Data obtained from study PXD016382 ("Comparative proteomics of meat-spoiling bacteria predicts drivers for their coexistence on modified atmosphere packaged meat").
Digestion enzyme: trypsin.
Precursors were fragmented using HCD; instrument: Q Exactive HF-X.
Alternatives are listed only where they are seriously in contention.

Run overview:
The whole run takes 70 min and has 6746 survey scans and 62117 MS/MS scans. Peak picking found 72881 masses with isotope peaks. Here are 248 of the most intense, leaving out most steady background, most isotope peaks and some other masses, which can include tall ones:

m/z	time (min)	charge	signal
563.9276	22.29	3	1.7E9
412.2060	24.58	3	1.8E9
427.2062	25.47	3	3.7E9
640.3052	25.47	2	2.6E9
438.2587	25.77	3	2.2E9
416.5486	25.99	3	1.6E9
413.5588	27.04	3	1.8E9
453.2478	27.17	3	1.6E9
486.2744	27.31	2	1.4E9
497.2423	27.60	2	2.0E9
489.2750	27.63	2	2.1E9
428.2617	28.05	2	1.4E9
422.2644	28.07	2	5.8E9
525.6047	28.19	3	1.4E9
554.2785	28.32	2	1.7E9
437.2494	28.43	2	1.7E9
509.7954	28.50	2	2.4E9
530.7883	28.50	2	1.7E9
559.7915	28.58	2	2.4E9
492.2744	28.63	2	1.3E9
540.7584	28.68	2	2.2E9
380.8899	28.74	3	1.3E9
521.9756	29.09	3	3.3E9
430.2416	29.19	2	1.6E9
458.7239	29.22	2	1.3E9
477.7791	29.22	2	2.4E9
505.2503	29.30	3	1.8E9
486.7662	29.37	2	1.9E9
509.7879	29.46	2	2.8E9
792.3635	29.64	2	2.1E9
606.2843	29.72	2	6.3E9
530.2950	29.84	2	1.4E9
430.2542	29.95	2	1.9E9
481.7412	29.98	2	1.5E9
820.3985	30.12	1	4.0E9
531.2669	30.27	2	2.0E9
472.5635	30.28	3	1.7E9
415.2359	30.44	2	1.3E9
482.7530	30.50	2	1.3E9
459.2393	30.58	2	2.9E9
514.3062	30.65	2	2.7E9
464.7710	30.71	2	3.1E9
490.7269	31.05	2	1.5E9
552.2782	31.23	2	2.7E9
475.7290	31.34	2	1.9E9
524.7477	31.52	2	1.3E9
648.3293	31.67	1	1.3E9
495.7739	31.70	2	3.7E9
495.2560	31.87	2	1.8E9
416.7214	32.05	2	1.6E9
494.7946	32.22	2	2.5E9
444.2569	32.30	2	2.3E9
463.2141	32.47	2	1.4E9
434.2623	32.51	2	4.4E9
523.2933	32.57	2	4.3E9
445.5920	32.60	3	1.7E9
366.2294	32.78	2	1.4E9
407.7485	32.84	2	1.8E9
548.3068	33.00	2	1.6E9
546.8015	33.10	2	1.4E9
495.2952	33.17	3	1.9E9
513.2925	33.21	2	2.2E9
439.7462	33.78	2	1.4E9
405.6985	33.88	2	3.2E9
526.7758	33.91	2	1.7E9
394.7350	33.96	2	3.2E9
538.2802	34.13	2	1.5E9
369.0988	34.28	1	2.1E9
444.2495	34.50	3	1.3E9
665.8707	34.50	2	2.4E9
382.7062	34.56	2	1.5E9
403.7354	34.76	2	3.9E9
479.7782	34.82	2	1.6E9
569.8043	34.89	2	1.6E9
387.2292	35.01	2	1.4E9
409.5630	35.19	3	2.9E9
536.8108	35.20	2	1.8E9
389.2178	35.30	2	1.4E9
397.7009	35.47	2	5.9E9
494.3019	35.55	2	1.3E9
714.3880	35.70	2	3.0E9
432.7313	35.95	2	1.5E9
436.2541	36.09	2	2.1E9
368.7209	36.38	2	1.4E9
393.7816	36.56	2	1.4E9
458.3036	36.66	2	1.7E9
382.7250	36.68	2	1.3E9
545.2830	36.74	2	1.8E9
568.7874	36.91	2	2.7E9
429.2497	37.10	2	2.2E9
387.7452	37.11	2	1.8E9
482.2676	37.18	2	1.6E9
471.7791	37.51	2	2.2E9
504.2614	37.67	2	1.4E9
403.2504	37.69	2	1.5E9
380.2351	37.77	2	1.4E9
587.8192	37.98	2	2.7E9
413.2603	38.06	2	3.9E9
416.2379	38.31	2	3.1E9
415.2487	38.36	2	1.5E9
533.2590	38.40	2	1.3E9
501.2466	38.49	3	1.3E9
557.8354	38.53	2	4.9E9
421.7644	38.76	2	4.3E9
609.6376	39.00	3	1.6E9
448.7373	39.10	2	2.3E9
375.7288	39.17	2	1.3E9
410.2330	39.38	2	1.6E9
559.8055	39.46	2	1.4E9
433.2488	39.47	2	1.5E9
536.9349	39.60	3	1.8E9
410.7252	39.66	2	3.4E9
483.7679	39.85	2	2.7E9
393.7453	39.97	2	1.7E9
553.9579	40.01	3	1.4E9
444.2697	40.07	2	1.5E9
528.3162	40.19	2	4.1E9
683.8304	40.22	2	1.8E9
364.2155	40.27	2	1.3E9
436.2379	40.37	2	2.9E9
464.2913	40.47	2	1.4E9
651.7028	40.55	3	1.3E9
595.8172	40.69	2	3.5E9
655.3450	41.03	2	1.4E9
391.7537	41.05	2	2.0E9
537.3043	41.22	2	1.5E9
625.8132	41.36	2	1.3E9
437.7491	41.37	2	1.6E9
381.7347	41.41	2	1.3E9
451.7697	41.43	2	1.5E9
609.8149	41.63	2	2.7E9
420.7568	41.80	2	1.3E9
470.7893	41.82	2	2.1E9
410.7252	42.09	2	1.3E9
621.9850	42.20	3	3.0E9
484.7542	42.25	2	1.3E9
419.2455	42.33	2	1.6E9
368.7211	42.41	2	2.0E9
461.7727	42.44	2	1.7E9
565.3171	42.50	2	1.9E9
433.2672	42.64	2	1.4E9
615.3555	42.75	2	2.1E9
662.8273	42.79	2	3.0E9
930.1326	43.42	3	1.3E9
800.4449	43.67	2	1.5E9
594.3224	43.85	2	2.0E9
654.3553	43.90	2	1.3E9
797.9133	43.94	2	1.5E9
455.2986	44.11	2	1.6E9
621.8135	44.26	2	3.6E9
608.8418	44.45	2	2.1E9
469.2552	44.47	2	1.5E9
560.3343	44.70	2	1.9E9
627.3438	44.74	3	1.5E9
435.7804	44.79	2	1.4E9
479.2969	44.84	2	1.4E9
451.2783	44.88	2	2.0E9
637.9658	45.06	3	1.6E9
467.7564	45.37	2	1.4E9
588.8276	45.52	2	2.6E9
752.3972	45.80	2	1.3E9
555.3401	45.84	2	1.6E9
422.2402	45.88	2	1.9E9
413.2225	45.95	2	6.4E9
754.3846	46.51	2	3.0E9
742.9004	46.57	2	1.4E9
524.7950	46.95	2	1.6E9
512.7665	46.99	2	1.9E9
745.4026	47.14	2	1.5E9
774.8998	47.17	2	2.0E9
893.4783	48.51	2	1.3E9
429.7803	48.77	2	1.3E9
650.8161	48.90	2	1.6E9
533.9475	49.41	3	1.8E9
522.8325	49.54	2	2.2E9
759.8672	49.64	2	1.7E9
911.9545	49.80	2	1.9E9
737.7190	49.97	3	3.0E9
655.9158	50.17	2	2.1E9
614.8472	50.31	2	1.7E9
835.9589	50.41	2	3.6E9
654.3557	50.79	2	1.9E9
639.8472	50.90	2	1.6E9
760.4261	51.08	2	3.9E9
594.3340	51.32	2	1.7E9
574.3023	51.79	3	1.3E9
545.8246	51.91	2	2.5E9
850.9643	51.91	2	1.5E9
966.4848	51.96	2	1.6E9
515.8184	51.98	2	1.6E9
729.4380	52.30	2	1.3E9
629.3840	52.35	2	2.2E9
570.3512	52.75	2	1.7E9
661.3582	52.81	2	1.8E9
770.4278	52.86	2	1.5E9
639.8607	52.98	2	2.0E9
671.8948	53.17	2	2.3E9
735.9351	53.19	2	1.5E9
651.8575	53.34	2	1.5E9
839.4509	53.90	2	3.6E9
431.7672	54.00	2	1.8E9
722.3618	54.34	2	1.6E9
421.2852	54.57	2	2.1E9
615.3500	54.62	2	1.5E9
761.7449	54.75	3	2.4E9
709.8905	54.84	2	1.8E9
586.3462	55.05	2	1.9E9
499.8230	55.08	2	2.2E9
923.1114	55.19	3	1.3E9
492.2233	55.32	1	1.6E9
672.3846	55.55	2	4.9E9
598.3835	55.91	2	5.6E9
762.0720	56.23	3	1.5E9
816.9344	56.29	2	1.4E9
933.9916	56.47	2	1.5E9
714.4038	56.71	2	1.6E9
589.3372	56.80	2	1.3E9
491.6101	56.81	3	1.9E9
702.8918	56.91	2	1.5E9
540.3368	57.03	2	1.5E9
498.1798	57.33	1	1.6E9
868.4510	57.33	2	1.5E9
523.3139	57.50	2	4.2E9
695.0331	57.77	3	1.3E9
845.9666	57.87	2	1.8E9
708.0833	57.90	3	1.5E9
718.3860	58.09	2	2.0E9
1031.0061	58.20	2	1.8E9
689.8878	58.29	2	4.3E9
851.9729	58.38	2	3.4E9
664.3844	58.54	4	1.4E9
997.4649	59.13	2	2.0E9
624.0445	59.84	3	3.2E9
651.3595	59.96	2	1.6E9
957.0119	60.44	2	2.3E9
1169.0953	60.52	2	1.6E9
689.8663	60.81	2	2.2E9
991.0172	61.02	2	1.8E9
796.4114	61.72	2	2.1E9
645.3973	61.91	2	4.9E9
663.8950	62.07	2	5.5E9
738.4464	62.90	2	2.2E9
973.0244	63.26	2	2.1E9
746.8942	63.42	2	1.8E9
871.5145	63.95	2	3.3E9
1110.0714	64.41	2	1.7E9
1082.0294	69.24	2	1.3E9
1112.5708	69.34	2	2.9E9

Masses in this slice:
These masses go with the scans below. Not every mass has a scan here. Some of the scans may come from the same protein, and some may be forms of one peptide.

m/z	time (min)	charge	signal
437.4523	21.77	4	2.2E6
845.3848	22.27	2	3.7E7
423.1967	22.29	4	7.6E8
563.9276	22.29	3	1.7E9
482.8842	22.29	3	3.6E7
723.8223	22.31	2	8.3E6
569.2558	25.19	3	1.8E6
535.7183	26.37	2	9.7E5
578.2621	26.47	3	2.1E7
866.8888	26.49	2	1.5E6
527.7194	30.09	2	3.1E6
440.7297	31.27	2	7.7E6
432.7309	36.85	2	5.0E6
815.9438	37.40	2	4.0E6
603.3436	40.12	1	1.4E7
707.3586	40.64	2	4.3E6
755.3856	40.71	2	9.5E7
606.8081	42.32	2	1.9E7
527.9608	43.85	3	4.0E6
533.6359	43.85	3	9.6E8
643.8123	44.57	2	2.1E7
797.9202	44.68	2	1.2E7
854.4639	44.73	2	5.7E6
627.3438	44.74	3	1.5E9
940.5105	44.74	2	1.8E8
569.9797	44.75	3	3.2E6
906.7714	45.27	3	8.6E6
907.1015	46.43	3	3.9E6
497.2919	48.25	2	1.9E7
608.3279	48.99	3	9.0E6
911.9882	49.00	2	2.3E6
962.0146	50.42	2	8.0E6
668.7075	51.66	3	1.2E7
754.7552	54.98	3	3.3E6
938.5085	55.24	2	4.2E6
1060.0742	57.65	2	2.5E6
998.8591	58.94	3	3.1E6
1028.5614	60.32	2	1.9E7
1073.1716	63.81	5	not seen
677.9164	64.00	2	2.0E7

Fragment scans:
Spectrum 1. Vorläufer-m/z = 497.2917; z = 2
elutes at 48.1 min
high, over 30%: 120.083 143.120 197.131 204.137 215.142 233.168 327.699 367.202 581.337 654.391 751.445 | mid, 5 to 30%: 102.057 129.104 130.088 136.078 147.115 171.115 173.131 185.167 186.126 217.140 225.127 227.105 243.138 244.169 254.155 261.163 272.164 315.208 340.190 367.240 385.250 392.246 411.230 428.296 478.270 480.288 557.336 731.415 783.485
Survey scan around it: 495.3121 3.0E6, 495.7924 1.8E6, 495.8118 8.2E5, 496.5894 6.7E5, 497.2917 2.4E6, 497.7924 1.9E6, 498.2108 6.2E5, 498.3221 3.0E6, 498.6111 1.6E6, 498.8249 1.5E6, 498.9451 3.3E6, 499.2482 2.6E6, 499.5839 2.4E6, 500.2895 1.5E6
Fragment annotation: 147.115 -> y1, 204.137 -> y2, 367.202 -> y3, 480.288 -> y4, 581.337 -> y5, 751.445 -> y7, 243.138 -> b2, 129.104 -> y1-H2O, 130.088 -> y1-NH3, 186.126 -> y2-H2O, 225.127 -> b2-H2O, 102.057 -> a1, 215.142 -> a2, 272.164 -> a3, 385.250 -> internal-LGIT, 136.078 -> imm. Y
Peptide call: ELGITLYGK - near certain, 99%
Source protein: Threonine synthase (CKN69_07980, A0A7Z8G589)

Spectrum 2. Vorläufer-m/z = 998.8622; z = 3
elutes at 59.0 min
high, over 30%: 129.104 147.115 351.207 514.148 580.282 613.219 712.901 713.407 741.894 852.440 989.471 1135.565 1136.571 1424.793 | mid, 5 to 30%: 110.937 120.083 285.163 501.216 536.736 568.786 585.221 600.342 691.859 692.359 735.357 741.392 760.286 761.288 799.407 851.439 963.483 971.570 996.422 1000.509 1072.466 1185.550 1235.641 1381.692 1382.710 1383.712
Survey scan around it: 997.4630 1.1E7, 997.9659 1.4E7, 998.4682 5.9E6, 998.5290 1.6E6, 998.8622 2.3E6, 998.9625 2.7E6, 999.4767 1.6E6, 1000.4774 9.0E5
Fragment annotation: 971.570 -> y9, 1424.793 -> y13, 712.901 -> y13^2, 501.216 -> b10^2, 1072.466 -> b11, 536.736 -> b11^2, 1185.550 -> b12, 735.357 -> b15^2, 120.083 -> imm. F, 713.407 -> y13^2 iso1
Peptide call: MHGFEAEGAAAIVQGVPIENPETIATAIR picked at isotope +2 - toss-up, 60% / something else - toss-up, 40%
Source protein: Threonine synthase (CKN69_07980, A0A7Z8G589), if the peptide is right

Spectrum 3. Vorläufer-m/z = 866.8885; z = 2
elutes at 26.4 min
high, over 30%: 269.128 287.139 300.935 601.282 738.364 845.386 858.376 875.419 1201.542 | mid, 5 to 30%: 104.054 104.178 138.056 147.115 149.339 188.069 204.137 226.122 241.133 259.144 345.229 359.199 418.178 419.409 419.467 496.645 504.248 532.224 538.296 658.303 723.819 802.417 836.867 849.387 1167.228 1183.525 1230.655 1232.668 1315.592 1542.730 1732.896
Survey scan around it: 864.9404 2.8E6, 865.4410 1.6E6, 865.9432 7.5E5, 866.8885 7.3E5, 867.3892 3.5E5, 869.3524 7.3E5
Fragment annotation: 147.115 -> y1, 204.137 -> y2, 504.248 -> y6, 738.364 -> y8, 875.419 -> y9, 1201.542 -> y12, 601.282 -> y12^2, 1315.592 -> y13, 658.303 -> y13^2, 723.819 -> y14^2, 188.069 -> b2, 287.139 -> b3, 418.178 -> b4, 532.224 -> b5, 1183.525 -> y12-H2O, 269.128 -> b3-H2O, 259.144 -> a3, 858.376 -> prec-NH3^2, 104.054 -> imm. M
Peptide call: (carb)-GSVMNPNDHPHGGGEGK - very likely, 85% / something else - long shot, 15%
Source protein: Large ribosomal subunit protein uL2 (rplB, A0A2R7ZTP0)

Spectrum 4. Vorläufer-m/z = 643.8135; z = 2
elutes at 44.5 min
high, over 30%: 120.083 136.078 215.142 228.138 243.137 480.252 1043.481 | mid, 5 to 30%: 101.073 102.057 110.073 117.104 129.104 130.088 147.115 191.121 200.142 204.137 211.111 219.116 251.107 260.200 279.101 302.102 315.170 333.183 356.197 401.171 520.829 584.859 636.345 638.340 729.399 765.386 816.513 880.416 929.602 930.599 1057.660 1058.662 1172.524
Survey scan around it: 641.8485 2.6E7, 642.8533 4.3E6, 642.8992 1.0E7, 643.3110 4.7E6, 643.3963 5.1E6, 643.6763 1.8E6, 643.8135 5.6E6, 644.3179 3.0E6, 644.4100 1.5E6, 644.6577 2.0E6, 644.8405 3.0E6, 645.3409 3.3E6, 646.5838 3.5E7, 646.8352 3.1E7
Fragment annotation: 147.115 -> y1, 204.137 -> y2, 333.183 -> y3, 480.252 -> y4, 636.345 -> y6, 765.386 -> y7, 880.416 -> y8, 1043.481 -> y9, 1172.524 -> y10, 243.137 -> b2, 129.104 -> y1-H2O, 130.088 -> y1-NH3, 315.170 -> y3-H2O, 215.142 -> a2, 251.107 -> internal-YD-CO, 279.101 -> internal-YD, 302.102 -> internal-DEG, 401.171 -> internal-DEGV, 102.057 -> imm. E, 120.083 -> imm. F, 136.078 -> imm. Y
Peptide call: IEYDEGVFEGK picked at isotope +1 - near certain, 99%
Source protein: Diacylglycerol kinase (MX635_03745, A0AAW8R768)

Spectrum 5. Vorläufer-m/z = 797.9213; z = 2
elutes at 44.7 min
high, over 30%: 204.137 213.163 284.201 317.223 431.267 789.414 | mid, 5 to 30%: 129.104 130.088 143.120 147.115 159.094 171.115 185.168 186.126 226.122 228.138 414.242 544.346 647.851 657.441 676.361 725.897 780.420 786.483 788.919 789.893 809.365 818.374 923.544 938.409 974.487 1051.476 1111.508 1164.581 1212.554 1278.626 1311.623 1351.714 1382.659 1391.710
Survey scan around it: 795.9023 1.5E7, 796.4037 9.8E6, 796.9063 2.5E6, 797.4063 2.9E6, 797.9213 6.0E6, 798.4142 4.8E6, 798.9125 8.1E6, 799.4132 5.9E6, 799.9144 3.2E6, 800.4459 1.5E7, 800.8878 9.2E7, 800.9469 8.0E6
Fragment annotation: 147.115 -> y1, 204.137 -> y2, 317.223 -> y3, 431.267 -> y4, 657.441 -> y6, 786.483 -> y7, 923.544 -> y8, 647.851 -> y11^2, 1351.714 -> y12, 676.361 -> y12^2, 725.897 -> y13^2, 809.365 -> b8, 938.409 -> b9, 1164.581 -> b11, 1278.626 -> b12, 1391.710 -> b13, 129.104 -> y1-H2O, 130.088 -> y1-NH3, 186.126 -> y2-H2O, 414.242 -> y4-NH3, 226.122 -> b3-H2O, 788.919 -> prec-H2O^2, 789.414 -> prec-NH3^2, 143.120 -> internal-IG-CO, 171.115 -> internal-IG, 228.138 -> internal-IN
Peptide call: GSVGNEQHELINIGK - near certain, 99%
Source protein: Large ribosomal subunit protein uL2 (rplB, A0A2R7ZTP0)

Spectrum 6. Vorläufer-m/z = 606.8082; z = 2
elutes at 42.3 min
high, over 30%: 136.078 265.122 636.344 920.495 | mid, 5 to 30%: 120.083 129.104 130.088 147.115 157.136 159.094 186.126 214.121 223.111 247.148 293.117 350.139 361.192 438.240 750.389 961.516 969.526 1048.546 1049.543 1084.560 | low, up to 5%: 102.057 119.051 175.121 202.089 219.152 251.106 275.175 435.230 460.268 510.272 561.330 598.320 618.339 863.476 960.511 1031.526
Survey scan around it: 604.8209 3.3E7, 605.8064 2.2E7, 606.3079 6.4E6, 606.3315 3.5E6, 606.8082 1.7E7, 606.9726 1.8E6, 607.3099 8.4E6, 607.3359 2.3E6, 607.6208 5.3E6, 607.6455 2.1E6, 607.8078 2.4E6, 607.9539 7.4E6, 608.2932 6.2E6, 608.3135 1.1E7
Fragment annotation: 147.115 -> y1, 438.240 -> y4, 636.344 -> y6, 750.389 -> y7, 863.476 -> y8, 920.495 -> y9, 1049.543 -> y10, 293.117 -> b2, 350.139 -> b3, 129.104 -> y1-H2O, 130.088 -> y1-NH3, 618.339 -> y6-H2O, 1031.526 -> y10-H2O, 265.122 -> a2, 102.057 -> imm. E, 120.083 -> imm. F, 136.078 -> imm. Y
Peptide call: YEGLNPTGSFK - near certain, 99%
Source protein: Threonine synthase (CKN69_07980, A0A7Z8G589)

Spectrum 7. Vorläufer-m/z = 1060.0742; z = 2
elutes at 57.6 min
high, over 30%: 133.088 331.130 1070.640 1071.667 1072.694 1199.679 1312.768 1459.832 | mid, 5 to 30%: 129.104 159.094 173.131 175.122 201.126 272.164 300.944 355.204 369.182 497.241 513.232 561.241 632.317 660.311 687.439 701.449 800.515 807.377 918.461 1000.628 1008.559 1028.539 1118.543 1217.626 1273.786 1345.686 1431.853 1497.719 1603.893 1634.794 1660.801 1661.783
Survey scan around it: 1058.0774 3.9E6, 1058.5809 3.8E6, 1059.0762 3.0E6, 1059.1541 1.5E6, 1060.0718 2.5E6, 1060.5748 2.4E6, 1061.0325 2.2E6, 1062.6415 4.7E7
Fragment annotation: 1070.640 -> y12, 1199.679 -> y13, 1312.768 -> y14, 1459.832 -> y15, 561.241 -> b6, 660.311 -> b7, 807.377 -> b8, 129.104 -> y1-H2O, 497.241 -> b6-CH4SO, 632.317 -> a7, 272.164 -> internal-ASL
Peptide call: VAAM(ox)DGVFIEPGSAASLAGVIK - very likely, 90%
Source protein: Threonine synthase (CKN69_07980, A0A7Z8G589)

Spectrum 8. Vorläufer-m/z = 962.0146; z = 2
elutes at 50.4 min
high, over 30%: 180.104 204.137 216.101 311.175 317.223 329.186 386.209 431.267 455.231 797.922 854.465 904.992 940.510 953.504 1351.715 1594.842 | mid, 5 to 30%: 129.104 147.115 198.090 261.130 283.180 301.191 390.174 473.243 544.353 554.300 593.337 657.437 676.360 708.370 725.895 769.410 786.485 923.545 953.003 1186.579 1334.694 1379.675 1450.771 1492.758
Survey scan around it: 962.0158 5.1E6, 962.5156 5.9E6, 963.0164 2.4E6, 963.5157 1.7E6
Compared with scan 5, the neutral mass is about 328.19 Da heavier. The peaks in common include scan 5's y3, y4, y6, y7, y8, y12, y12^2 and y13^2. Moved by the same mass: scan 5's b11 to 1492.758 (b14 here).
Fragment annotation: 147.115 -> y1, 204.137 -> y2, 317.223 -> y3, 431.267 -> y4, 544.353 -> y5, 657.437 -> y6, 786.485 -> y7, 923.545 -> y8, 1351.715 -> y12, 676.360 -> y12^2, 725.895 -> y13^2, 769.410 -> y14^2, 1594.842 -> y15, 797.922 -> y15^2, 854.465 -> y16^2, 904.992 -> y17^2, 216.101 -> b2, 329.186 -> b3, 386.209 -> b4, 473.243 -> b5, 1379.675 -> b13, 1492.758 -> b14, 129.104 -> y1-H2O, 1334.694 -> y12-NH3, 198.090 -> b2-H2O, 311.175 -> b3-H2O, 455.231 -> b5-H2O, 554.300 -> b6-H2O, 301.191 -> a3, 953.003 -> prec-H2O^2, 953.504 -> prec-NH3^2
Peptide call: (carb)-ATIGSVGNEQHELINIGK - very likely, 90%
Source protein: Large ribosomal subunit protein uL2 (rplB, A0A2R7ZTP0)

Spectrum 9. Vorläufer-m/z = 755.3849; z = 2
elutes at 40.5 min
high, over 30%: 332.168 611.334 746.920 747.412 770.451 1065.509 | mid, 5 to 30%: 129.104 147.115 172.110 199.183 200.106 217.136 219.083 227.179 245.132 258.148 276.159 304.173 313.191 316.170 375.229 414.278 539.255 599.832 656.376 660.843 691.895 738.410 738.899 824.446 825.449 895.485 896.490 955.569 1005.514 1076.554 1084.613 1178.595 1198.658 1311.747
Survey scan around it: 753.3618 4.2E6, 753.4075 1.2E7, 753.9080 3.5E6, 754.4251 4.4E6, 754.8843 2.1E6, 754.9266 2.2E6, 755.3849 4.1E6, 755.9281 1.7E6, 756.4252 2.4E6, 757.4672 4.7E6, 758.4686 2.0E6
Fragment annotation: 1065.509 -> y10, 1178.595 -> y11, 219.083 -> b2, 332.168 -> b3, 304.173 -> a3
Peptide call: M(ox)AIIPAGTTNDYAR - toss-up, 60% / something else - toss-up, 40%
Source protein: Diacylglycerol kinase (MX635_03745, A0AAW8R768), if the peptide is right

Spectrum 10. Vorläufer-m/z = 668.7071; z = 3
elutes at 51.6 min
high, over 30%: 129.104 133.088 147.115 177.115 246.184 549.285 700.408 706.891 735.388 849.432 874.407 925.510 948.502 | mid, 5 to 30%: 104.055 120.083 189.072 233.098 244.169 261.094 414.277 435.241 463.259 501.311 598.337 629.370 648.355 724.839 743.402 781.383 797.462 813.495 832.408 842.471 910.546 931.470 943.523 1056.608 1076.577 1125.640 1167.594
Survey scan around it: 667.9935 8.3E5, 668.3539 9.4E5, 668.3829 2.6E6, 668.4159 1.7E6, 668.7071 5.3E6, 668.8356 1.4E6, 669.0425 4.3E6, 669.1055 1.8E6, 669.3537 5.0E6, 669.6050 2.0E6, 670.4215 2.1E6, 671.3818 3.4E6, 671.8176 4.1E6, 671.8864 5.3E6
Fragment annotation: 435.241 -> y3, 549.285 -> y4, 648.355 -> y5, 735.388 -> y6, 849.432 -> y7, 948.502 -> y8, 743.402 -> b7, 842.471 -> b8, 943.523 -> b9, 1056.608 -> b10, 832.408 -> y7-NH3, 931.470 -> y8-NH3, 925.510 -> b9-H2O, 463.259 -> b9-H2O^2
Peptide call: KLAETEAVTLVNSVNPYR - near certain, 99%
Source protein: Threonine synthase (CKN69_07980, A0A7Z8G589)

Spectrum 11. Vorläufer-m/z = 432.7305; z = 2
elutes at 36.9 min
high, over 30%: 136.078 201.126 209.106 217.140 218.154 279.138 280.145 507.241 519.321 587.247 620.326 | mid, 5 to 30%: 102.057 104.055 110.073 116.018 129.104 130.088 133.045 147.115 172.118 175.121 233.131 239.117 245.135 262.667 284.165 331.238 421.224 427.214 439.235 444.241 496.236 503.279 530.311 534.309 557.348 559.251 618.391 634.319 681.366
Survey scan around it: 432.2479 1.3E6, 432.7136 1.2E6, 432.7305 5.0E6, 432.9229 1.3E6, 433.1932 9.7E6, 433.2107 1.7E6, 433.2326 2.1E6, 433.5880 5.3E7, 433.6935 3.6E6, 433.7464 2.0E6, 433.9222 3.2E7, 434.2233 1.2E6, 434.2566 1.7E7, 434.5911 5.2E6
Fragment annotation: 175.121 -> y1, 507.241 -> y4, 620.326 -> y5, 245.135 -> b2, 530.311 -> b5, 217.140 -> a2, 104.055 -> imm. M, 133.045 -> imm. C(cam)
Peptide call: MILATC(cam)R - very likely, 95%
Source protein: Large ribosomal subunit protein uL2 (rplB, A0A2R7ZTP0)
Likely interfering peptide: LTHSIEVSTIAK [z=3] - 147.115 -> y1, 218.154 -> y2, 331.238 -> y3, 439.235 -> b4, 519.321 -> y5, 618.391 -> y6, 681.366 -> b6

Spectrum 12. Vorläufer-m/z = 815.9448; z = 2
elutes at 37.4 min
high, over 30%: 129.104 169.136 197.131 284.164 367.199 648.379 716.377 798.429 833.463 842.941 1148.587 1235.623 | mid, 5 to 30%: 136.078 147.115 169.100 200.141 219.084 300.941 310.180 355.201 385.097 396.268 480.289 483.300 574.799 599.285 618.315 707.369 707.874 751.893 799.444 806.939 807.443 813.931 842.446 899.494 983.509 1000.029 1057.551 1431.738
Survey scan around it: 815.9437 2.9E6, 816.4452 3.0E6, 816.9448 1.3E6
Fragment annotation: 147.115 -> y1, 310.180 -> y2, 367.199 -> y3, 480.289 -> y4, 648.379 -> y6, 833.463 -> y8, 1148.587 -> y10, 574.799 -> y10^2, 1235.623 -> y11, 618.315 -> y11^2, 1431.738 -> y13, 716.377 -> y13^2, 751.893 -> y14^2, 200.141 -> b2, 396.268 -> b4, 483.300 -> b5, 798.429 -> b7, 983.509 -> b9, 129.104 -> y1-H2O, 707.369 -> y13-H2O^2, 806.939 -> prec-H2O^2, 169.100 -> internal-AP, 169.136 -> internal-PV-CO, 197.131 -> internal-PV, 284.164 -> internal-PVS, 355.201 -> internal-APVS, 136.078 -> imm. Y, 707.874 -> y13-H2O^2 iso1, 807.443 -> prec-H2O^2 iso1
Peptide call: KAPVSPW(diox)GQPALGYK - very likely, 90%
Source protein: Large ribosomal subunit protein uL2 (rplB, A0A2R7ZTP0)

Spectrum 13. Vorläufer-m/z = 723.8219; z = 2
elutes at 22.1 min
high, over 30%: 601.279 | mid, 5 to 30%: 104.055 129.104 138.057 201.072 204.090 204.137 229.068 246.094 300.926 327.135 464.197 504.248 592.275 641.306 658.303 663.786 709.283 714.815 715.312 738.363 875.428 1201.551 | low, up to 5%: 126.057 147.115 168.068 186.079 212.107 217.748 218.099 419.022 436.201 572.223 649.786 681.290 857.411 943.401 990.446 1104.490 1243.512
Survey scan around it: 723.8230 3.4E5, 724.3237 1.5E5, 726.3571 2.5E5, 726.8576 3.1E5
Relative to scan 3, the neutral mass is about 286.13 Da lighter. Shared peaks include scan 3's y1, y2, y6, y8, y9, y12, y12^2 and y13^2. Moved by the same mass: scan 3's b5 to 246.094 (b2 here).
Fragment annotation: 147.115 -> y1, 204.137 -> y2, 504.248 -> y6, 641.306 -> y7, 738.363 -> y8, 875.428 -> y9, 990.446 -> y10, 1104.490 -> y11, 1201.551 -> y12, 601.279 -> y12^2, 658.303 -> y13^2, 246.094 -> b2, 572.223 -> b5, 709.283 -> b6, 943.401 -> b8, 1243.512 -> b12, 129.104 -> y1-H2O, 857.411 -> y9-H2O, 592.275 -> y12-H2O^2, 649.786 -> y13-NH3^2, 229.068 -> b2-NH3, 218.099 -> a2, 681.290 -> a6, 714.815 -> prec-H2O^2, 715.312 -> prec-NH3^2, 212.107 -> internal-NP, 327.135 -> internal-PND, 464.197 -> internal-PNDH, 104.055 -> imm. M
Peptide call: MNPNDHPHGGGEGK - near certain, 99%
Source protein: Large ribosomal subunit protein uL2 (rplB, A0A2R7ZTP0)

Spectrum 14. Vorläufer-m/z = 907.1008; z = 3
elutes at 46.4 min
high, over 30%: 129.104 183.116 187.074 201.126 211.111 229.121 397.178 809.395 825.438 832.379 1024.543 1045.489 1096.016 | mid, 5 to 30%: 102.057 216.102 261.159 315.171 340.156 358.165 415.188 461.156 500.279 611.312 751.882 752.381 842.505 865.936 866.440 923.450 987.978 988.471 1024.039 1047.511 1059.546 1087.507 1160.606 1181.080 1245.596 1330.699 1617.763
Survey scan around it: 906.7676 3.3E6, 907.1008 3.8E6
Fragment annotation: 261.159 -> y2, 832.379 -> y7, 1047.511 -> y9, 1160.606 -> y10, 1330.699 -> y12, 751.882 -> y14^2, 1617.763 -> y15, 809.395 -> y15^2, 865.936 -> y16^2, 923.450 -> y17^2, 987.978 -> y18^2, 1045.489 -> y19^2, 1096.016 -> y20^2, 1181.080 -> y22^2, 1245.596 -> y23^2, 229.121 -> b2, 358.165 -> b3, 415.188 -> b4, 1087.507 -> y20-NH3^2, 211.111 -> b2-H2O, 340.156 -> b3-H2O, 397.178 -> b4-H2O, 611.312 -> b6-H2O, 102.057 -> a1, 201.126 -> a2, 187.074 -> internal-EG, 461.156 -> internal-TDED, 752.381 -> y14^2 iso1, 866.440 -> y16^2 iso1, 988.471 -> y18^2 iso1
Peptide call: EVEGLTDEDIN(deam)GDGIISKPESEEKN picked at isotope +1 - very likely, 90%
Source protein: Diacylglycerol kinase (MX635_03745, A0AAW8R768)

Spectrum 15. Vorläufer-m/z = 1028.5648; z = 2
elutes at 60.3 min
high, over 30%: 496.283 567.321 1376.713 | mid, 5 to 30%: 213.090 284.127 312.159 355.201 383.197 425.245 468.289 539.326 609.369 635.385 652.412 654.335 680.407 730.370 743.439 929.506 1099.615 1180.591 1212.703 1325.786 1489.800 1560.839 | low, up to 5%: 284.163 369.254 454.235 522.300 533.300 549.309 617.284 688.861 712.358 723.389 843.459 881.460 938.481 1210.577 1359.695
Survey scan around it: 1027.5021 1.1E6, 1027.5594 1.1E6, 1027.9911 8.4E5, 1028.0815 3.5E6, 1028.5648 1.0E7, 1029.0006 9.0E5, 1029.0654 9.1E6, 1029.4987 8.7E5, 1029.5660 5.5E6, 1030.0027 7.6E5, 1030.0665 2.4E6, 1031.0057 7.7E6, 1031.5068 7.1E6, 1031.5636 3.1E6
Fragment annotation: 654.335 -> y5, 881.460 -> y7, 938.481 -> y8, 1180.591 -> y11, 1376.713 -> y13, 688.861 -> y13^2, 284.127 -> b3, 383.197 -> b4, 496.283 -> b5, 567.321 -> b6, 680.407 -> b7, 1359.695 -> y13-NH3, 549.309 -> b6-H2O, 355.201 -> a4, 468.289 -> a5, 539.326 -> a6, 652.412 -> a7, 213.090 -> internal-PD, 312.159 -> internal-PDV, 425.245 -> internal-PDVL, 609.369 -> internal-PDVLAI
Peptide call: APDVLAIPVGNAGNISAYWK - near certain, 99%
Source protein: Threonine synthase (CKN69_07980, A0A7Z8G589)

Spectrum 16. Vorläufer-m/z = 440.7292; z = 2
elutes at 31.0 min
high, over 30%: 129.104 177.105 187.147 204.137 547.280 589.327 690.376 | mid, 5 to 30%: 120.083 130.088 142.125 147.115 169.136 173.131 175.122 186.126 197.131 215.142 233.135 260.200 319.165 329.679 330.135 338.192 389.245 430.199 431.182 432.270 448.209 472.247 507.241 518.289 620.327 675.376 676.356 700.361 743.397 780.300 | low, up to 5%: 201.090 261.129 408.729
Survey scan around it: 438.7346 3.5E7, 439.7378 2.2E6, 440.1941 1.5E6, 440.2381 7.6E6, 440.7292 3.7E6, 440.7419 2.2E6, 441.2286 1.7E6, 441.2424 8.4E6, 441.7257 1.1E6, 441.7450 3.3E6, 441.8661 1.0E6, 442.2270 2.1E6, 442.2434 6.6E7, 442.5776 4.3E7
Against scan 11, this peptide measures about 16.00 Da heavier. Recurring here: scan 11's y1, y4 and y5. Moved by the same mass: scan 11's b2 to 261.129.
Fragment annotation: 175.122 -> y1, 507.241 -> y4, 620.327 -> y5, 261.129 -> b2, 233.135 -> a2
Peptide call: M(ox)ILATC(cam)R - very likely, 90%
Source protein: Large ribosomal subunit protein uL2 (rplB, A0A2R7ZTP0)

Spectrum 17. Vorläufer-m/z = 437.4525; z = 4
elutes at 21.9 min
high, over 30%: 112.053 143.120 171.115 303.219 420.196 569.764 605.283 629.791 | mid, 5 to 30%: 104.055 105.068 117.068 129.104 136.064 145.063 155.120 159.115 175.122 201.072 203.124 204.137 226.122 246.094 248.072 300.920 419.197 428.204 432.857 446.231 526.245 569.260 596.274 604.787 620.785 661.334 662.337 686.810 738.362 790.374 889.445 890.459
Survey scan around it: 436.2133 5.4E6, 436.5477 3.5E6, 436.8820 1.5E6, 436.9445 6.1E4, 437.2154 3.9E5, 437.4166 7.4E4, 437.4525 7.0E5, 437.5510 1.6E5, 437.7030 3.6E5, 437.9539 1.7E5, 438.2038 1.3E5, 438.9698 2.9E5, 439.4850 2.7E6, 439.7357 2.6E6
Fragment annotation: 204.137 -> y2, 738.362 -> y8, 629.791 -> y12^2, 420.196 -> y12^3, 686.810 -> y13^2, 145.063 -> b2, 129.104 -> y1-H2O, 620.785 -> y12-H2O^2, 226.122 -> b3-H2O, 117.068 -> a2, 104.055 -> imm. M
Peptide call: GSVMNPNDH(cam)PHGGGEGK - long shot, 35% / something else - likely, 65%
Source protein: Large ribosomal subunit protein uL2 (rplB, A0A2R7ZTP0), if the peptide is right

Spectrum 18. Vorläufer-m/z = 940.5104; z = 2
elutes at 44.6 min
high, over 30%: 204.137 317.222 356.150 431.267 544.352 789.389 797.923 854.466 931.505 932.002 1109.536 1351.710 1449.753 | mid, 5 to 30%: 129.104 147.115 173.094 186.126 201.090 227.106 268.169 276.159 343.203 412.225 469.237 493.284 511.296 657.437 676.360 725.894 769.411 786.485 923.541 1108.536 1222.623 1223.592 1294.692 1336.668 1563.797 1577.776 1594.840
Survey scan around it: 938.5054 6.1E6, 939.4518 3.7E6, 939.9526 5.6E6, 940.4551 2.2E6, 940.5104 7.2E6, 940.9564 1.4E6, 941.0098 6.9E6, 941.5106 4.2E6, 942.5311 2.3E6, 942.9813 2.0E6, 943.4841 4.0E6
Against scan 8, this peptide measures about 43.01 Da lighter. Shared peaks include scan 8's y8, y12, y12^2, y13^2, y14^2, y15, y15^2 and y16^2. Shifted by that mass: that scan's b2 to 173.094, b4 to 343.203, b13 to 1336.668, b14 to 1449.753.
Fragment annotation: 147.115 -> y1, 204.137 -> y2, 317.222 -> y3, 431.267 -> y4, 544.352 -> y5, 657.437 -> y6, 786.485 -> y7, 923.541 -> y8, 1294.692 -> y11, 1351.710 -> y12, 676.360 -> y12^2, 725.894 -> y13^2, 769.411 -> y14^2, 1594.840 -> y15, 797.923 -> y15^2, 854.466 -> y16^2, 173.094 -> b2, 343.203 -> b4, 1223.592 -> b12, 1336.668 -> b13, 1449.753 -> b14, 1563.797 -> b15, 129.104 -> y1-H2O, 186.126 -> y2-H2O, 268.169 -> b3-H2O, 412.225 -> b5-H2O, 511.296 -> b6-H2O, 931.505 -> prec-H2O^2, 932.002 -> prec-NH3^2, 493.284 -> internal-HELI
Peptide call: ATIGSVGNEQHELINIGK - near certain, 99%
Source protein: Large ribosomal subunit protein uL2 (rplB, A0A2R7ZTP0)

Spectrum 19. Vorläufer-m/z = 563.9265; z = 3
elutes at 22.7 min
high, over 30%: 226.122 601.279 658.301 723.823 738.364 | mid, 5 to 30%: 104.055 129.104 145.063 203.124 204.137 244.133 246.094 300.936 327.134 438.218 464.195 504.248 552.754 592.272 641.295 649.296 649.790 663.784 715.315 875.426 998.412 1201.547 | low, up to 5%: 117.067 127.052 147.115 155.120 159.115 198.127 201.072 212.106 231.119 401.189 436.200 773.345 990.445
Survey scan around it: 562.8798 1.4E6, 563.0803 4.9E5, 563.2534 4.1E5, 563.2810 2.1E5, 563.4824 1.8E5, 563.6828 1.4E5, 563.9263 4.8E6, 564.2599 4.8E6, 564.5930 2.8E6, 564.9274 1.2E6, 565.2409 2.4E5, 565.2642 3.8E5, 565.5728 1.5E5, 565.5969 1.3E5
Against scan 3, the neutral mass is about 43.00 Da lighter. The peaks in common include scan 3's y2, y6, y8, y9, y12, y12^2, y13^2 and y14^2. Shifted by that mass: that scan's b2 to 145.063, b3 to 244.133.
Fragment annotation: 147.115 -> y1, 204.137 -> y2, 504.248 -> y6, 738.364 -> y8, 875.426 -> y9, 438.218 -> y9^2, 990.445 -> y10, 552.754 -> y11^2, 1201.547 -> y12, 601.279 -> y12^2, 658.301 -> y13^2, 723.823 -> y14^2, 145.063 -> b2, 244.133 -> b3, 129.104 -> y1-H2O, 592.272 -> y12-H2O^2, 649.296 -> y13-H2O^2, 649.790 -> y13-NH3^2, 715.315 -> y14-NH3^2, 127.052 -> b2-H2O, 226.122 -> b3-H2O, 117.067 -> a2, 203.124 -> internal-VM-CO, 212.106 -> internal-NP, 231.119 -> internal-VM, 246.094 -> internal-MN, 327.134 -> internal-PND, 464.195 -> internal-PNDH, 104.055 -> imm. M
Peptide call: GSVMNPNDHPHGGGEGK - near certain, 99%
Source protein: Large ribosomal subunit protein uL2 (rplB, A0A2R7ZTP0)

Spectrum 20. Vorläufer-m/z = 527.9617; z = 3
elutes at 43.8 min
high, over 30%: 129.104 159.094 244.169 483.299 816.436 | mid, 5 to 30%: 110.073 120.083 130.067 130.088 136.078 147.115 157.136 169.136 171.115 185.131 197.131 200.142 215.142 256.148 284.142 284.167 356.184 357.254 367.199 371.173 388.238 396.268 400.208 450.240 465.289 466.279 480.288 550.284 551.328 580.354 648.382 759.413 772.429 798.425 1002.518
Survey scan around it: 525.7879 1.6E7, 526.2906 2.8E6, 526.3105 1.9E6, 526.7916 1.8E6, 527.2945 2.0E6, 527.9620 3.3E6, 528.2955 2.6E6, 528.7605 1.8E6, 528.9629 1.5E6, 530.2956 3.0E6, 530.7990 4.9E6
Relative to scan 12, this peptide measures about 49.01 Da lighter. Recurring here: scan 12's b2, b4, b5, y1, y3, y4 and y6. Moved by the same mass, divided by the ion's charge: that scan's y10^2 to 550.284.
Fragment annotation: 147.115 -> y1, 367.199 -> y3, 480.288 -> y4, 551.328 -> y5, 648.382 -> y6, 759.413 -> y7, 816.436 -> y8, 1002.518 -> y9, 550.284 -> y10^2, 200.142 -> b2, 396.268 -> b4, 483.299 -> b5, 580.354 -> b6, 129.104 -> y1-H2O, 130.088 -> y1-NH3, 400.208 -> y8-NH3^2, 465.289 -> b5-H2O, 157.136 -> internal-AL-CO, 169.136 -> internal-PV-CO, 171.115 -> internal-LG, 185.131 -> internal-AL, 197.131 -> internal-PV, 256.148 -> internal-PW-CO, 284.142 -> internal-PW, 136.078 -> imm. Y, 159.094 -> imm. W
Peptide call: KAPVSPWGQ(-nh3)PALGYK - likely, 75% / something else - long shot, 25%
Source protein: Large ribosomal subunit protein uL2 (rplB, A0A2R7ZTP0), if the peptide is right

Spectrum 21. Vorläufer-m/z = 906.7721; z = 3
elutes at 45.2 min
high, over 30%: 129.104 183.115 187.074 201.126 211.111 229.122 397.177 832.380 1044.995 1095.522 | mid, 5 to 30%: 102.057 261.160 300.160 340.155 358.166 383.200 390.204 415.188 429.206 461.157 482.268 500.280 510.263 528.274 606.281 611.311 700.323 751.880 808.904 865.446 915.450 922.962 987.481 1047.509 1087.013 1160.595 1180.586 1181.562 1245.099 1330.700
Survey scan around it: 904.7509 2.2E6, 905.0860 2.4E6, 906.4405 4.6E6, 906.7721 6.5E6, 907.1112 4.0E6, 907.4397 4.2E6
Fragment annotation: 261.160 -> y2, 390.204 -> y3, 606.281 -> y5, 832.380 -> y7, 1047.509 -> y9, 1160.595 -> y10, 1330.700 -> y12, 751.880 -> y14^2, 808.904 -> y15^2, 865.446 -> y16^2, 922.962 -> y17^2, 987.481 -> y18^2, 1044.995 -> y19^2, 1095.522 -> y20^2, 1180.586 -> y22^2, 1245.099 -> y23^2, 229.122 -> b2, 358.166 -> b3, 415.188 -> b4, 528.274 -> b5, 1087.013 -> y20-NH3^2, 211.111 -> b2-H2O, 340.155 -> b3-H2O, 397.177 -> b4-H2O, 510.263 -> b5-H2O, 611.311 -> b6-H2O, 102.057 -> a1, 201.126 -> a2, 500.280 -> a5, 187.074 -> internal-EG, 300.160 -> internal-EGL, 461.157 -> internal-TDED, 700.323 -> internal-PESEEK
Peptide call: EVEGLTDEDINGDGIISKPESEEKN picked at isotope +1 - near certain, 99%
Source protein: Diacylglycerol kinase (MX635_03745, A0AAW8R768)

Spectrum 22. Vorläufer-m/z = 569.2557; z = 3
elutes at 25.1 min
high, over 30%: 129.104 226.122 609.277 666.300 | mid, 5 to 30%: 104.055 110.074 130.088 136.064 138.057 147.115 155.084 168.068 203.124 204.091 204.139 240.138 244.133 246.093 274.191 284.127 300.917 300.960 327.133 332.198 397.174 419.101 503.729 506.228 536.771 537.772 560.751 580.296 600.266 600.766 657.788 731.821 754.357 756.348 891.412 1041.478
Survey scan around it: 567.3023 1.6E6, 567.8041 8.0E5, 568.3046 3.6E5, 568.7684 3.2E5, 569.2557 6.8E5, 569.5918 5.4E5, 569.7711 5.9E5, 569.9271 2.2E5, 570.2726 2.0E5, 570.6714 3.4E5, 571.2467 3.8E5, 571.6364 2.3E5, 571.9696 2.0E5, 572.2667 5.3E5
Relative to scan 19, this peptide measures about 15.99 Da heavier. The peaks in common include that scan's b3, y1 and y2. Moved by the same mass, divided by the ion's charge: that scan's y8 to 754.357, y9 to 891.412, y11^2 to 560.751, y12^2 to 609.277, y13^2 to 666.300.
Fragment annotation: 147.115 -> y1, 204.139 -> y2, 754.357 -> y8, 891.412 -> y9, 503.729 -> y10^2, 560.751 -> y11^2, 609.277 -> y12^2, 666.300 -> y13^2, 731.821 -> y14^2, 244.133 -> b3, 129.104 -> y1-H2O, 130.088 -> y1-NH3, 600.266 -> y12-H2O^2, 600.766 -> y12-NH3^2, 657.788 -> y13-NH3^2, 226.122 -> b3-H2O, 246.093 -> internal-MN, 327.133 -> internal-PND, 104.055 -> imm. M, 110.074 -> imm. H
Peptide call: GSVMNPNDHPH(ox)GGGEGK - toss-up, 50% / GSVMNPNDHP(ox)HGGGEGK - long shot, 20% / something else - long shot, 30%
The fragments leave the site open.
Source protein: Large ribosomal subunit protein uL2 (rplB, A0A2R7ZTP0), if the peptide is right

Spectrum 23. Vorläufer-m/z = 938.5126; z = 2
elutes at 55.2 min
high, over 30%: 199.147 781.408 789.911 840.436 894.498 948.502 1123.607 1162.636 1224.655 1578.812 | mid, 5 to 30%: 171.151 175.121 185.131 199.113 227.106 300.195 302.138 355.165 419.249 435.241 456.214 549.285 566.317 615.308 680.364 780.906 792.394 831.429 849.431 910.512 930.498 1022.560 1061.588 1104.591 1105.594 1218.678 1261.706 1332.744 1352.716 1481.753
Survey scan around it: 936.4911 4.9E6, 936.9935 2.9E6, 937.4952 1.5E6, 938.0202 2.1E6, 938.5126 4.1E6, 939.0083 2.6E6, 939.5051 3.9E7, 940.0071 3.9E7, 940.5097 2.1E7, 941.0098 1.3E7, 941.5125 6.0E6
Relative to scan 10, the neutral mass is about 128.09 Da lighter. Shared peaks include that scan's y3, y4, y7 and y8. Moved by the same mass: that scan's b7 to 615.308 (b6 here).
Fragment annotation: 175.121 -> y1, 435.241 -> y3, 549.285 -> y4, 849.431 -> y7, 948.502 -> y8, 1061.588 -> y9, 1162.636 -> y10, 1261.706 -> y11, 1332.744 -> y12, 185.131 -> b2, 615.308 -> b6, 831.429 -> y7-H2O, 930.498 -> y8-H2O, 1123.607 -> b11-H2O, 302.138 -> internal-AET
Peptide call: LAETEAVTLVNSVNPYR - very likely, 90%
Source protein: Threonine synthase (CKN69_07980, A0A7Z8G589)

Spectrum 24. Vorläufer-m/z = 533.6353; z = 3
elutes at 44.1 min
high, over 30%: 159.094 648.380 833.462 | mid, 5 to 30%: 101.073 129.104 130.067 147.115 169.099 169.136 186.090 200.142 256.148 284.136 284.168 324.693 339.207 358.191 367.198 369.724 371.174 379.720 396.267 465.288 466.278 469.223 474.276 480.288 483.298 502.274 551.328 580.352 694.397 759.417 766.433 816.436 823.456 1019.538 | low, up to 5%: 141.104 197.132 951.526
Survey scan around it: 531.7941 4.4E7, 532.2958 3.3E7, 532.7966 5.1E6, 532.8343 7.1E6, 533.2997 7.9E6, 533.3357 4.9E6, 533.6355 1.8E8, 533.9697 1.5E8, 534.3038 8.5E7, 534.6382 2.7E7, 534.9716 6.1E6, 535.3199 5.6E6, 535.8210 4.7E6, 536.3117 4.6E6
Compared with scan 12, the neutral mass is about 31.99 Da lighter. Shared peaks include that scan's b2, b4, b5, y1, y3, y4, y6 and y8. Shifted by that mass: scan 12's b7 to 766.433.
Fragment annotation: 147.115 -> y1, 367.198 -> y3, 480.288 -> y4, 551.328 -> y5, 648.380 -> y6, 324.693 -> y6^2, 833.462 -> y8, 1019.538 -> y9, 200.142 -> b2, 396.267 -> b4, 483.298 -> b5, 580.352 -> b6, 766.433 -> b7, 823.456 -> b8, 129.104 -> y1-H2O, 759.417 -> y7-NH3, 816.436 -> y8-NH3, 465.288 -> b5-H2O, 141.104 -> internal-AP-CO, 169.099 -> internal-AP, 169.136 -> internal-PV-CO, 186.090 -> internal-GQ, 197.132 -> internal-PV, 339.207 -> internal-PALG, 371.174 -> internal-SPW, 469.223 -> internal-PWGQ, 502.274 -> internal-PALGY, 101.073 -> imm. Q, 159.094 -> imm. W
Peptide call: KAPVSPWGQPALGYK - near certain, 99%
Source protein: Large ribosomal subunit protein uL2 (rplB, A0A2R7ZTP0)

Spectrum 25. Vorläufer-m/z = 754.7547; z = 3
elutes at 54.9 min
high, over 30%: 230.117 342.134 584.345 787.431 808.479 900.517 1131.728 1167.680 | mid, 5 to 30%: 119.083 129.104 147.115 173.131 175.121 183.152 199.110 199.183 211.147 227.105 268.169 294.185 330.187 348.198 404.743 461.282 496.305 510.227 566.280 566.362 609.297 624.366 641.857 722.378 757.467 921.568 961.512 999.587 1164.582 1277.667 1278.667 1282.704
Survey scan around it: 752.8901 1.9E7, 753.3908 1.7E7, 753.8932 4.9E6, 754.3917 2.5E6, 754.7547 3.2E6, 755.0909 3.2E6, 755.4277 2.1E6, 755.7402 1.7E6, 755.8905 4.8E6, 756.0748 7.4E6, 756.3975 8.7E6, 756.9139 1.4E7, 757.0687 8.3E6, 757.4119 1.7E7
Fragment annotation: 147.115 -> y1, 808.479 -> y7, 404.743 -> y7^2, 921.568 -> y8, 461.282 -> y8^2, 199.110 -> b2, 129.104 -> y1-H2O
Peptide call: TPM(ox)ISLAEGNTPLIPLHNLSK - toss-up, 60% / something else - toss-up, 40%
Source protein: Threonine synthase (CKN69_07980, A0A7Z8G589), if the peptide is right

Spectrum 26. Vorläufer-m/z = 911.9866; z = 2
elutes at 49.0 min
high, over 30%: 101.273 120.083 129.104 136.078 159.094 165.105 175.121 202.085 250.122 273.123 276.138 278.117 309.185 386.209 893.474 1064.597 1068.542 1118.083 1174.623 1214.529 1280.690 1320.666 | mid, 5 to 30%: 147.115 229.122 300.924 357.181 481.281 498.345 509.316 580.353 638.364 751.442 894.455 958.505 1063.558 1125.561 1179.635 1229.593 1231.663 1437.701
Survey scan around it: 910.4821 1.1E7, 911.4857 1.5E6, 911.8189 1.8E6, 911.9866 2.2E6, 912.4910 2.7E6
Fragment annotation: 147.115 -> y1, 509.316 -> y4, 638.364 -> y5, 751.442 -> y6, 1064.597 -> y9, 1179.635 -> y10, 1280.690 -> y11, 357.181 -> b4, 129.104 -> y1-H2O, 136.078 -> imm. Y
Peptide call: GAIDSVTDAEIIEAYKK - very likely, 90%
Source protein: Threonine synthase (CKN69_07980, A0A7Z8G589)

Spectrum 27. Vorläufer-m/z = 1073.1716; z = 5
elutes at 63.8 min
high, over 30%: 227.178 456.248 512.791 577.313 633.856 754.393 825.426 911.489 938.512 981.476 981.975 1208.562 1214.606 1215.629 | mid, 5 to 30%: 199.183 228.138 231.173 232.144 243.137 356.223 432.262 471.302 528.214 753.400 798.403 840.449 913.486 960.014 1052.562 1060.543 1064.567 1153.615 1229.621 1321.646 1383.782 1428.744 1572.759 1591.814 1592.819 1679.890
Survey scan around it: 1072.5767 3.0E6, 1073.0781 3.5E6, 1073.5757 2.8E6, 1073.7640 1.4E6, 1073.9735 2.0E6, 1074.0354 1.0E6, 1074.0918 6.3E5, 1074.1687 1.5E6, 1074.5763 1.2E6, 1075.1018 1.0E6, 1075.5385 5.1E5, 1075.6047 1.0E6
Fragment annotation: no ion series assigned
Peptide call: no peptide assigned

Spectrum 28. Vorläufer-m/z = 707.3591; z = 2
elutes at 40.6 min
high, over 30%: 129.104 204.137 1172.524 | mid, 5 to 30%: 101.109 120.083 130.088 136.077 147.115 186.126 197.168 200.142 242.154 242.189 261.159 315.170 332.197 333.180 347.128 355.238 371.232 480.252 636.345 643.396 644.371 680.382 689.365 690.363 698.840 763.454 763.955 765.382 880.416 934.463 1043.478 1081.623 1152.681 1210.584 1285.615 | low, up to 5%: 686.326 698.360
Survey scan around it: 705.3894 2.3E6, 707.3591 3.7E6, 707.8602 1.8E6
Fragment annotation: 147.115 -> y1, 204.137 -> y2, 333.180 -> y3, 480.252 -> y4, 636.345 -> y6, 765.382 -> y7, 880.416 -> y8, 1043.478 -> y9, 1172.524 -> y10, 1285.615 -> y11, 242.189 -> b2, 371.232 -> b3, 934.463 -> b8, 1210.584 -> b10, 129.104 -> y1-H2O, 130.088 -> y1-NH3, 186.126 -> y2-H2O, 315.170 -> y3-H2O, 101.109 -> a1, 698.360 -> prec-H2O^2, 698.840 -> prec-NH3^2, 120.083 -> imm. F, 136.077 -> imm. Y
Peptide call: KIEYDEGVFEGK - near certain, 99%
Source protein: Diacylglycerol kinase (MX635_03745, A0AAW8R768)

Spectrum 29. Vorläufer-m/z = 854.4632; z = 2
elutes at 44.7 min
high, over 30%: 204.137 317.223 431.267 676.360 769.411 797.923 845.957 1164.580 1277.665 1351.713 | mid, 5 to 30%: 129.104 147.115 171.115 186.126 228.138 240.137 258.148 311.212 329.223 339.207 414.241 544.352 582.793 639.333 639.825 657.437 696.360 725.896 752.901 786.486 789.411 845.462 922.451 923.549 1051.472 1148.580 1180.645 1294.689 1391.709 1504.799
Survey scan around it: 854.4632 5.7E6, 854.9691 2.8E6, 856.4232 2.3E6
Compared with scan 5, the neutral mass is about 113.08 Da heavier. The peaks in common include that scan's y3, y4, y6, y7, y8, y12, y12^2 and y13^2. Moved by the same mass: that scan's b8 to 922.451 (b9 here), b11 to 1277.665 (b12 here), b12 to 1391.709 (b13 here), b13 to 1504.799 (b14 here).
Fragment annotation: 147.115 -> y1, 204.137 -> y2, 317.223 -> y3, 431.267 -> y4, 544.352 -> y5, 657.437 -> y6, 786.486 -> y7, 923.549 -> y8, 1180.645 -> y10, 1294.689 -> y11, 1351.713 -> y12, 676.360 -> y12^2, 725.896 -> y13^2, 769.411 -> y14^2, 797.923 -> y15^2, 171.115 -> b2, 258.148 -> b3, 414.241 -> b5, 922.451 -> b9, 1164.580 -> b11, 582.793 -> b11^2, 1277.665 -> b12, 639.333 -> b12^2, 1391.709 -> b13, 696.360 -> b13^2, 1504.799 -> b14, 752.901 -> b14^2, 129.104 -> y1-H2O, 186.126 -> y2-H2O, 789.411 -> y15-NH3^2, 240.137 -> b3-H2O, 339.207 -> b4-H2O, 845.462 -> prec-H2O^2, 845.957 -> prec-NH3^2, 228.138 -> internal-IN
Peptide call: IGSVGNEQHELINIGK - near certain, 99%
Source protein: Large ribosomal subunit protein uL2 (rplB, A0A2R7ZTP0)

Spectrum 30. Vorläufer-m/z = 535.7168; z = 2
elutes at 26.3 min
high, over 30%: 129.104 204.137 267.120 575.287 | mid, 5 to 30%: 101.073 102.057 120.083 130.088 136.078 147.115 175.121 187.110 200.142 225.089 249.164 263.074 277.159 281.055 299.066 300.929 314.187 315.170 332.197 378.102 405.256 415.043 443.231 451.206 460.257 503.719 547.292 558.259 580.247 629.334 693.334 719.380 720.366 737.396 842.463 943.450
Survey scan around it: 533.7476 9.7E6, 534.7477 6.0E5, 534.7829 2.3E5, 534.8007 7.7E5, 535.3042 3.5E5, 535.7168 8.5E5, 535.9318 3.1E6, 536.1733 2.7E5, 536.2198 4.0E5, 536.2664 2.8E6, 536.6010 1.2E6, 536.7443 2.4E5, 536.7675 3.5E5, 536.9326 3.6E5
Fragment annotation: 175.121 -> y1, 451.206 -> y3, 580.247 -> y4, 693.334 -> y5, 263.074 -> b2, 378.102 -> b3, 629.334 -> y5-CH4SO, 503.719 -> prec-CH4SO^2, 102.057 -> imm. E
Peptide call: M(ox)DDLEEM(ox)R - very likely, 90%
Source protein: Threonine synthase (CKN69_07980, A0A7Z8G589)

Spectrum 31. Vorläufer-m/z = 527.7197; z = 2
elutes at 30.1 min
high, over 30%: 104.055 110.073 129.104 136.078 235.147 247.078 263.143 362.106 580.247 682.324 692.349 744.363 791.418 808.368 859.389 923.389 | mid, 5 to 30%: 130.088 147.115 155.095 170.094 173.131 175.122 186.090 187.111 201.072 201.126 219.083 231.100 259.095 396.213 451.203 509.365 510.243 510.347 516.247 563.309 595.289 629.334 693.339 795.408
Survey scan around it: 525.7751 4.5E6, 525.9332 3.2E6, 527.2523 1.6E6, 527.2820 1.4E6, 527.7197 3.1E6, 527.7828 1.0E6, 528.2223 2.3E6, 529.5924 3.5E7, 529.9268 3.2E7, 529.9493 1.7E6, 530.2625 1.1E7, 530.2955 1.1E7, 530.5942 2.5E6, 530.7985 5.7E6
Compared with scan 30, this peptide measures about 15.99 Da lighter. Shared peaks include that scan's y1, y3, y4 and y5. Moved by the same mass: scan 30's b2 to 247.078, b3 to 362.106.
Fragment annotation: 175.122 -> y1, 451.203 -> y3, 580.247 -> y4, 693.339 -> y5, 808.368 -> y6, 923.389 -> y7, 247.078 -> b2, 362.106 -> b3, 516.247 -> y4-CH4SO, 629.334 -> y5-CH4SO, 744.363 -> y6-CH4SO, 859.389 -> y7-CH4SO, 219.083 -> a2, 104.055 -> imm. M
Peptide call: MDDLEEM(ox)R - near certain, 99%
Source protein: Threonine synthase (CKN69_07980, A0A7Z8G589)

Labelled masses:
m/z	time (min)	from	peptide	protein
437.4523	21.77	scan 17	GSVMNPNDH(cam)PHGGGEGK (only a guess)	rplB, if the peptide is right
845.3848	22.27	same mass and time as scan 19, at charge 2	GSVMNPNDHPHGGGEGK	rplB
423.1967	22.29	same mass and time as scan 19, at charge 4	GSVMNPNDHPHGGGEGK	rplB
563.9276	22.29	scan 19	GSVMNPNDHPHGGGEGK	rplB
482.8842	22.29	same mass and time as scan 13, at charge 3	MNPNDHPHGGGEGK	rplB
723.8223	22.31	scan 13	MNPNDHPHGGGEGK	rplB
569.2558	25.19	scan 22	GSVMNPNDHPH(ox)GGGEGK (uncertain)	rplB, if the peptide is right
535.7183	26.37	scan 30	M(ox)DDLEEM(ox)R	Threonine synthase (A0A7Z8G589)
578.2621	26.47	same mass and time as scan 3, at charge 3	(carb)-GSVMNPNDHPHGGGEGK	rplB
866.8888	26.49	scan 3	(carb)-GSVMNPNDHPHGGGEGK	rplB
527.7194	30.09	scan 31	MDDLEEM(ox)R	Threonine synthase (A0A7Z8G589)
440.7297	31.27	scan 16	M(ox)ILATC(cam)R	rplB
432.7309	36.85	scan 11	MILATC(cam)R	rplB
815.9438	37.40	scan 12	KAPVSPW(diox)GQPALGYK	rplB
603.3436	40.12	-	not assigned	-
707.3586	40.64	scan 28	KIEYDEGVFEGK	Diacylglycerol kinase (A0AAW8R768)
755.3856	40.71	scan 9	M(ox)AIIPAGTTNDYAR (uncertain)	Diacylglycerol kinase (A0AAW8R768), if the peptide is right
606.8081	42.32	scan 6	YEGLNPTGSFK	Threonine synthase (A0A7Z8G589)
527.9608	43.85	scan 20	KAPVSPWGQ(-nh3)PALGYK (uncertain)	rplB, if the peptide is right
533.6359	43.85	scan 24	KAPVSPWGQPALGYK	rplB
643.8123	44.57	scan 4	IEYDEGVFEGK picked at isotope +1	Diacylglycerol kinase (A0AAW8R768)
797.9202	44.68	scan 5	GSVGNEQHELINIGK	rplB
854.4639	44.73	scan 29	IGSVGNEQHELINIGK	rplB
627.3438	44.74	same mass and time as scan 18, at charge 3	ATIGSVGNEQHELINIGK	rplB
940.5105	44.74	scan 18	ATIGSVGNEQHELINIGK	rplB
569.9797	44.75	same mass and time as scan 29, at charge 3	IGSVGNEQHELINIGK	rplB
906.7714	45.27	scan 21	EVEGLTDEDINGDGIISKPESEEKN picked at isotope +1	Diacylglycerol kinase (A0AAW8R768)
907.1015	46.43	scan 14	EVEGLTDEDIN(deam)GDGIISKPESEEKN picked at isotope +1	Diacylglycerol kinase (A0AAW8R768)
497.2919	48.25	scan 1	ELGITLYGK	Threonine synthase (A0A7Z8G589)
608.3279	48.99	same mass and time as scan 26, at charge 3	GAIDSVTDAEIIEAYKK	Threonine synthase (A0A7Z8G589)
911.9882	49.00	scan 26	GAIDSVTDAEIIEAYKK	Threonine synthase (A0A7Z8G589)
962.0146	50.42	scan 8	(carb)-ATIGSVGNEQHELINIGK	rplB
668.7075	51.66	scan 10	KLAETEAVTLVNSVNPYR	Threonine synthase (A0A7Z8G589)
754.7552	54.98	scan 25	TPM(ox)ISLAEGNTPLIPLHNLSK (uncertain)	Threonine synthase (A0A7Z8G589), if the peptide is right
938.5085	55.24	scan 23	LAETEAVTLVNSVNPYR	Threonine synthase (A0A7Z8G589)
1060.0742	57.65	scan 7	VAAM(ox)DGVFIEPGSAASLAGVIK	Threonine synthase (A0A7Z8G589)
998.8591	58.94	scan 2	MHGFEAEGAAAIVQGVPIENPETIATAIR picked at isotope +2 (uncertain)	Threonine synthase (A0A7Z8G589), if the peptide is right
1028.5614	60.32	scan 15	APDVLAIPVGNAGNISAYWK	Threonine synthase (A0A7Z8G589)
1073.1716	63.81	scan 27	not assigned	-
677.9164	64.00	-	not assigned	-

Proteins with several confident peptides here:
- Scans 1, 6, 7, 10, 15, 23, 26, 30 and 31: 8 peptides of Threonine synthase (CKN69_07980, A0A7Z8G589). These scans cover residues 40-59, 141-158, 176-195, 258-296 and 335-342 of its 352 residues. Scans 2 and 25 may belong here too.
- Scans 3, 5, 8, 11, 12, 13, 16, 18, 19, 24 and 29: 7 peptides of Large ribosomal subunit protein uL2 (rplB, A0A2R7ZTP0). These scans cover residues 183-207, 222-238 and 244-258 of its 277 residues. Scans 17, 20 and 22 may belong here too.
- Scans 4, 14, 21 and 28: 3 peptides of Diacylglycerol kinase (MX635_03745, A0AAW8R768). These scans cover residues 179-190 and 323-347 of its 347 residues. Scan 9 may belong here too.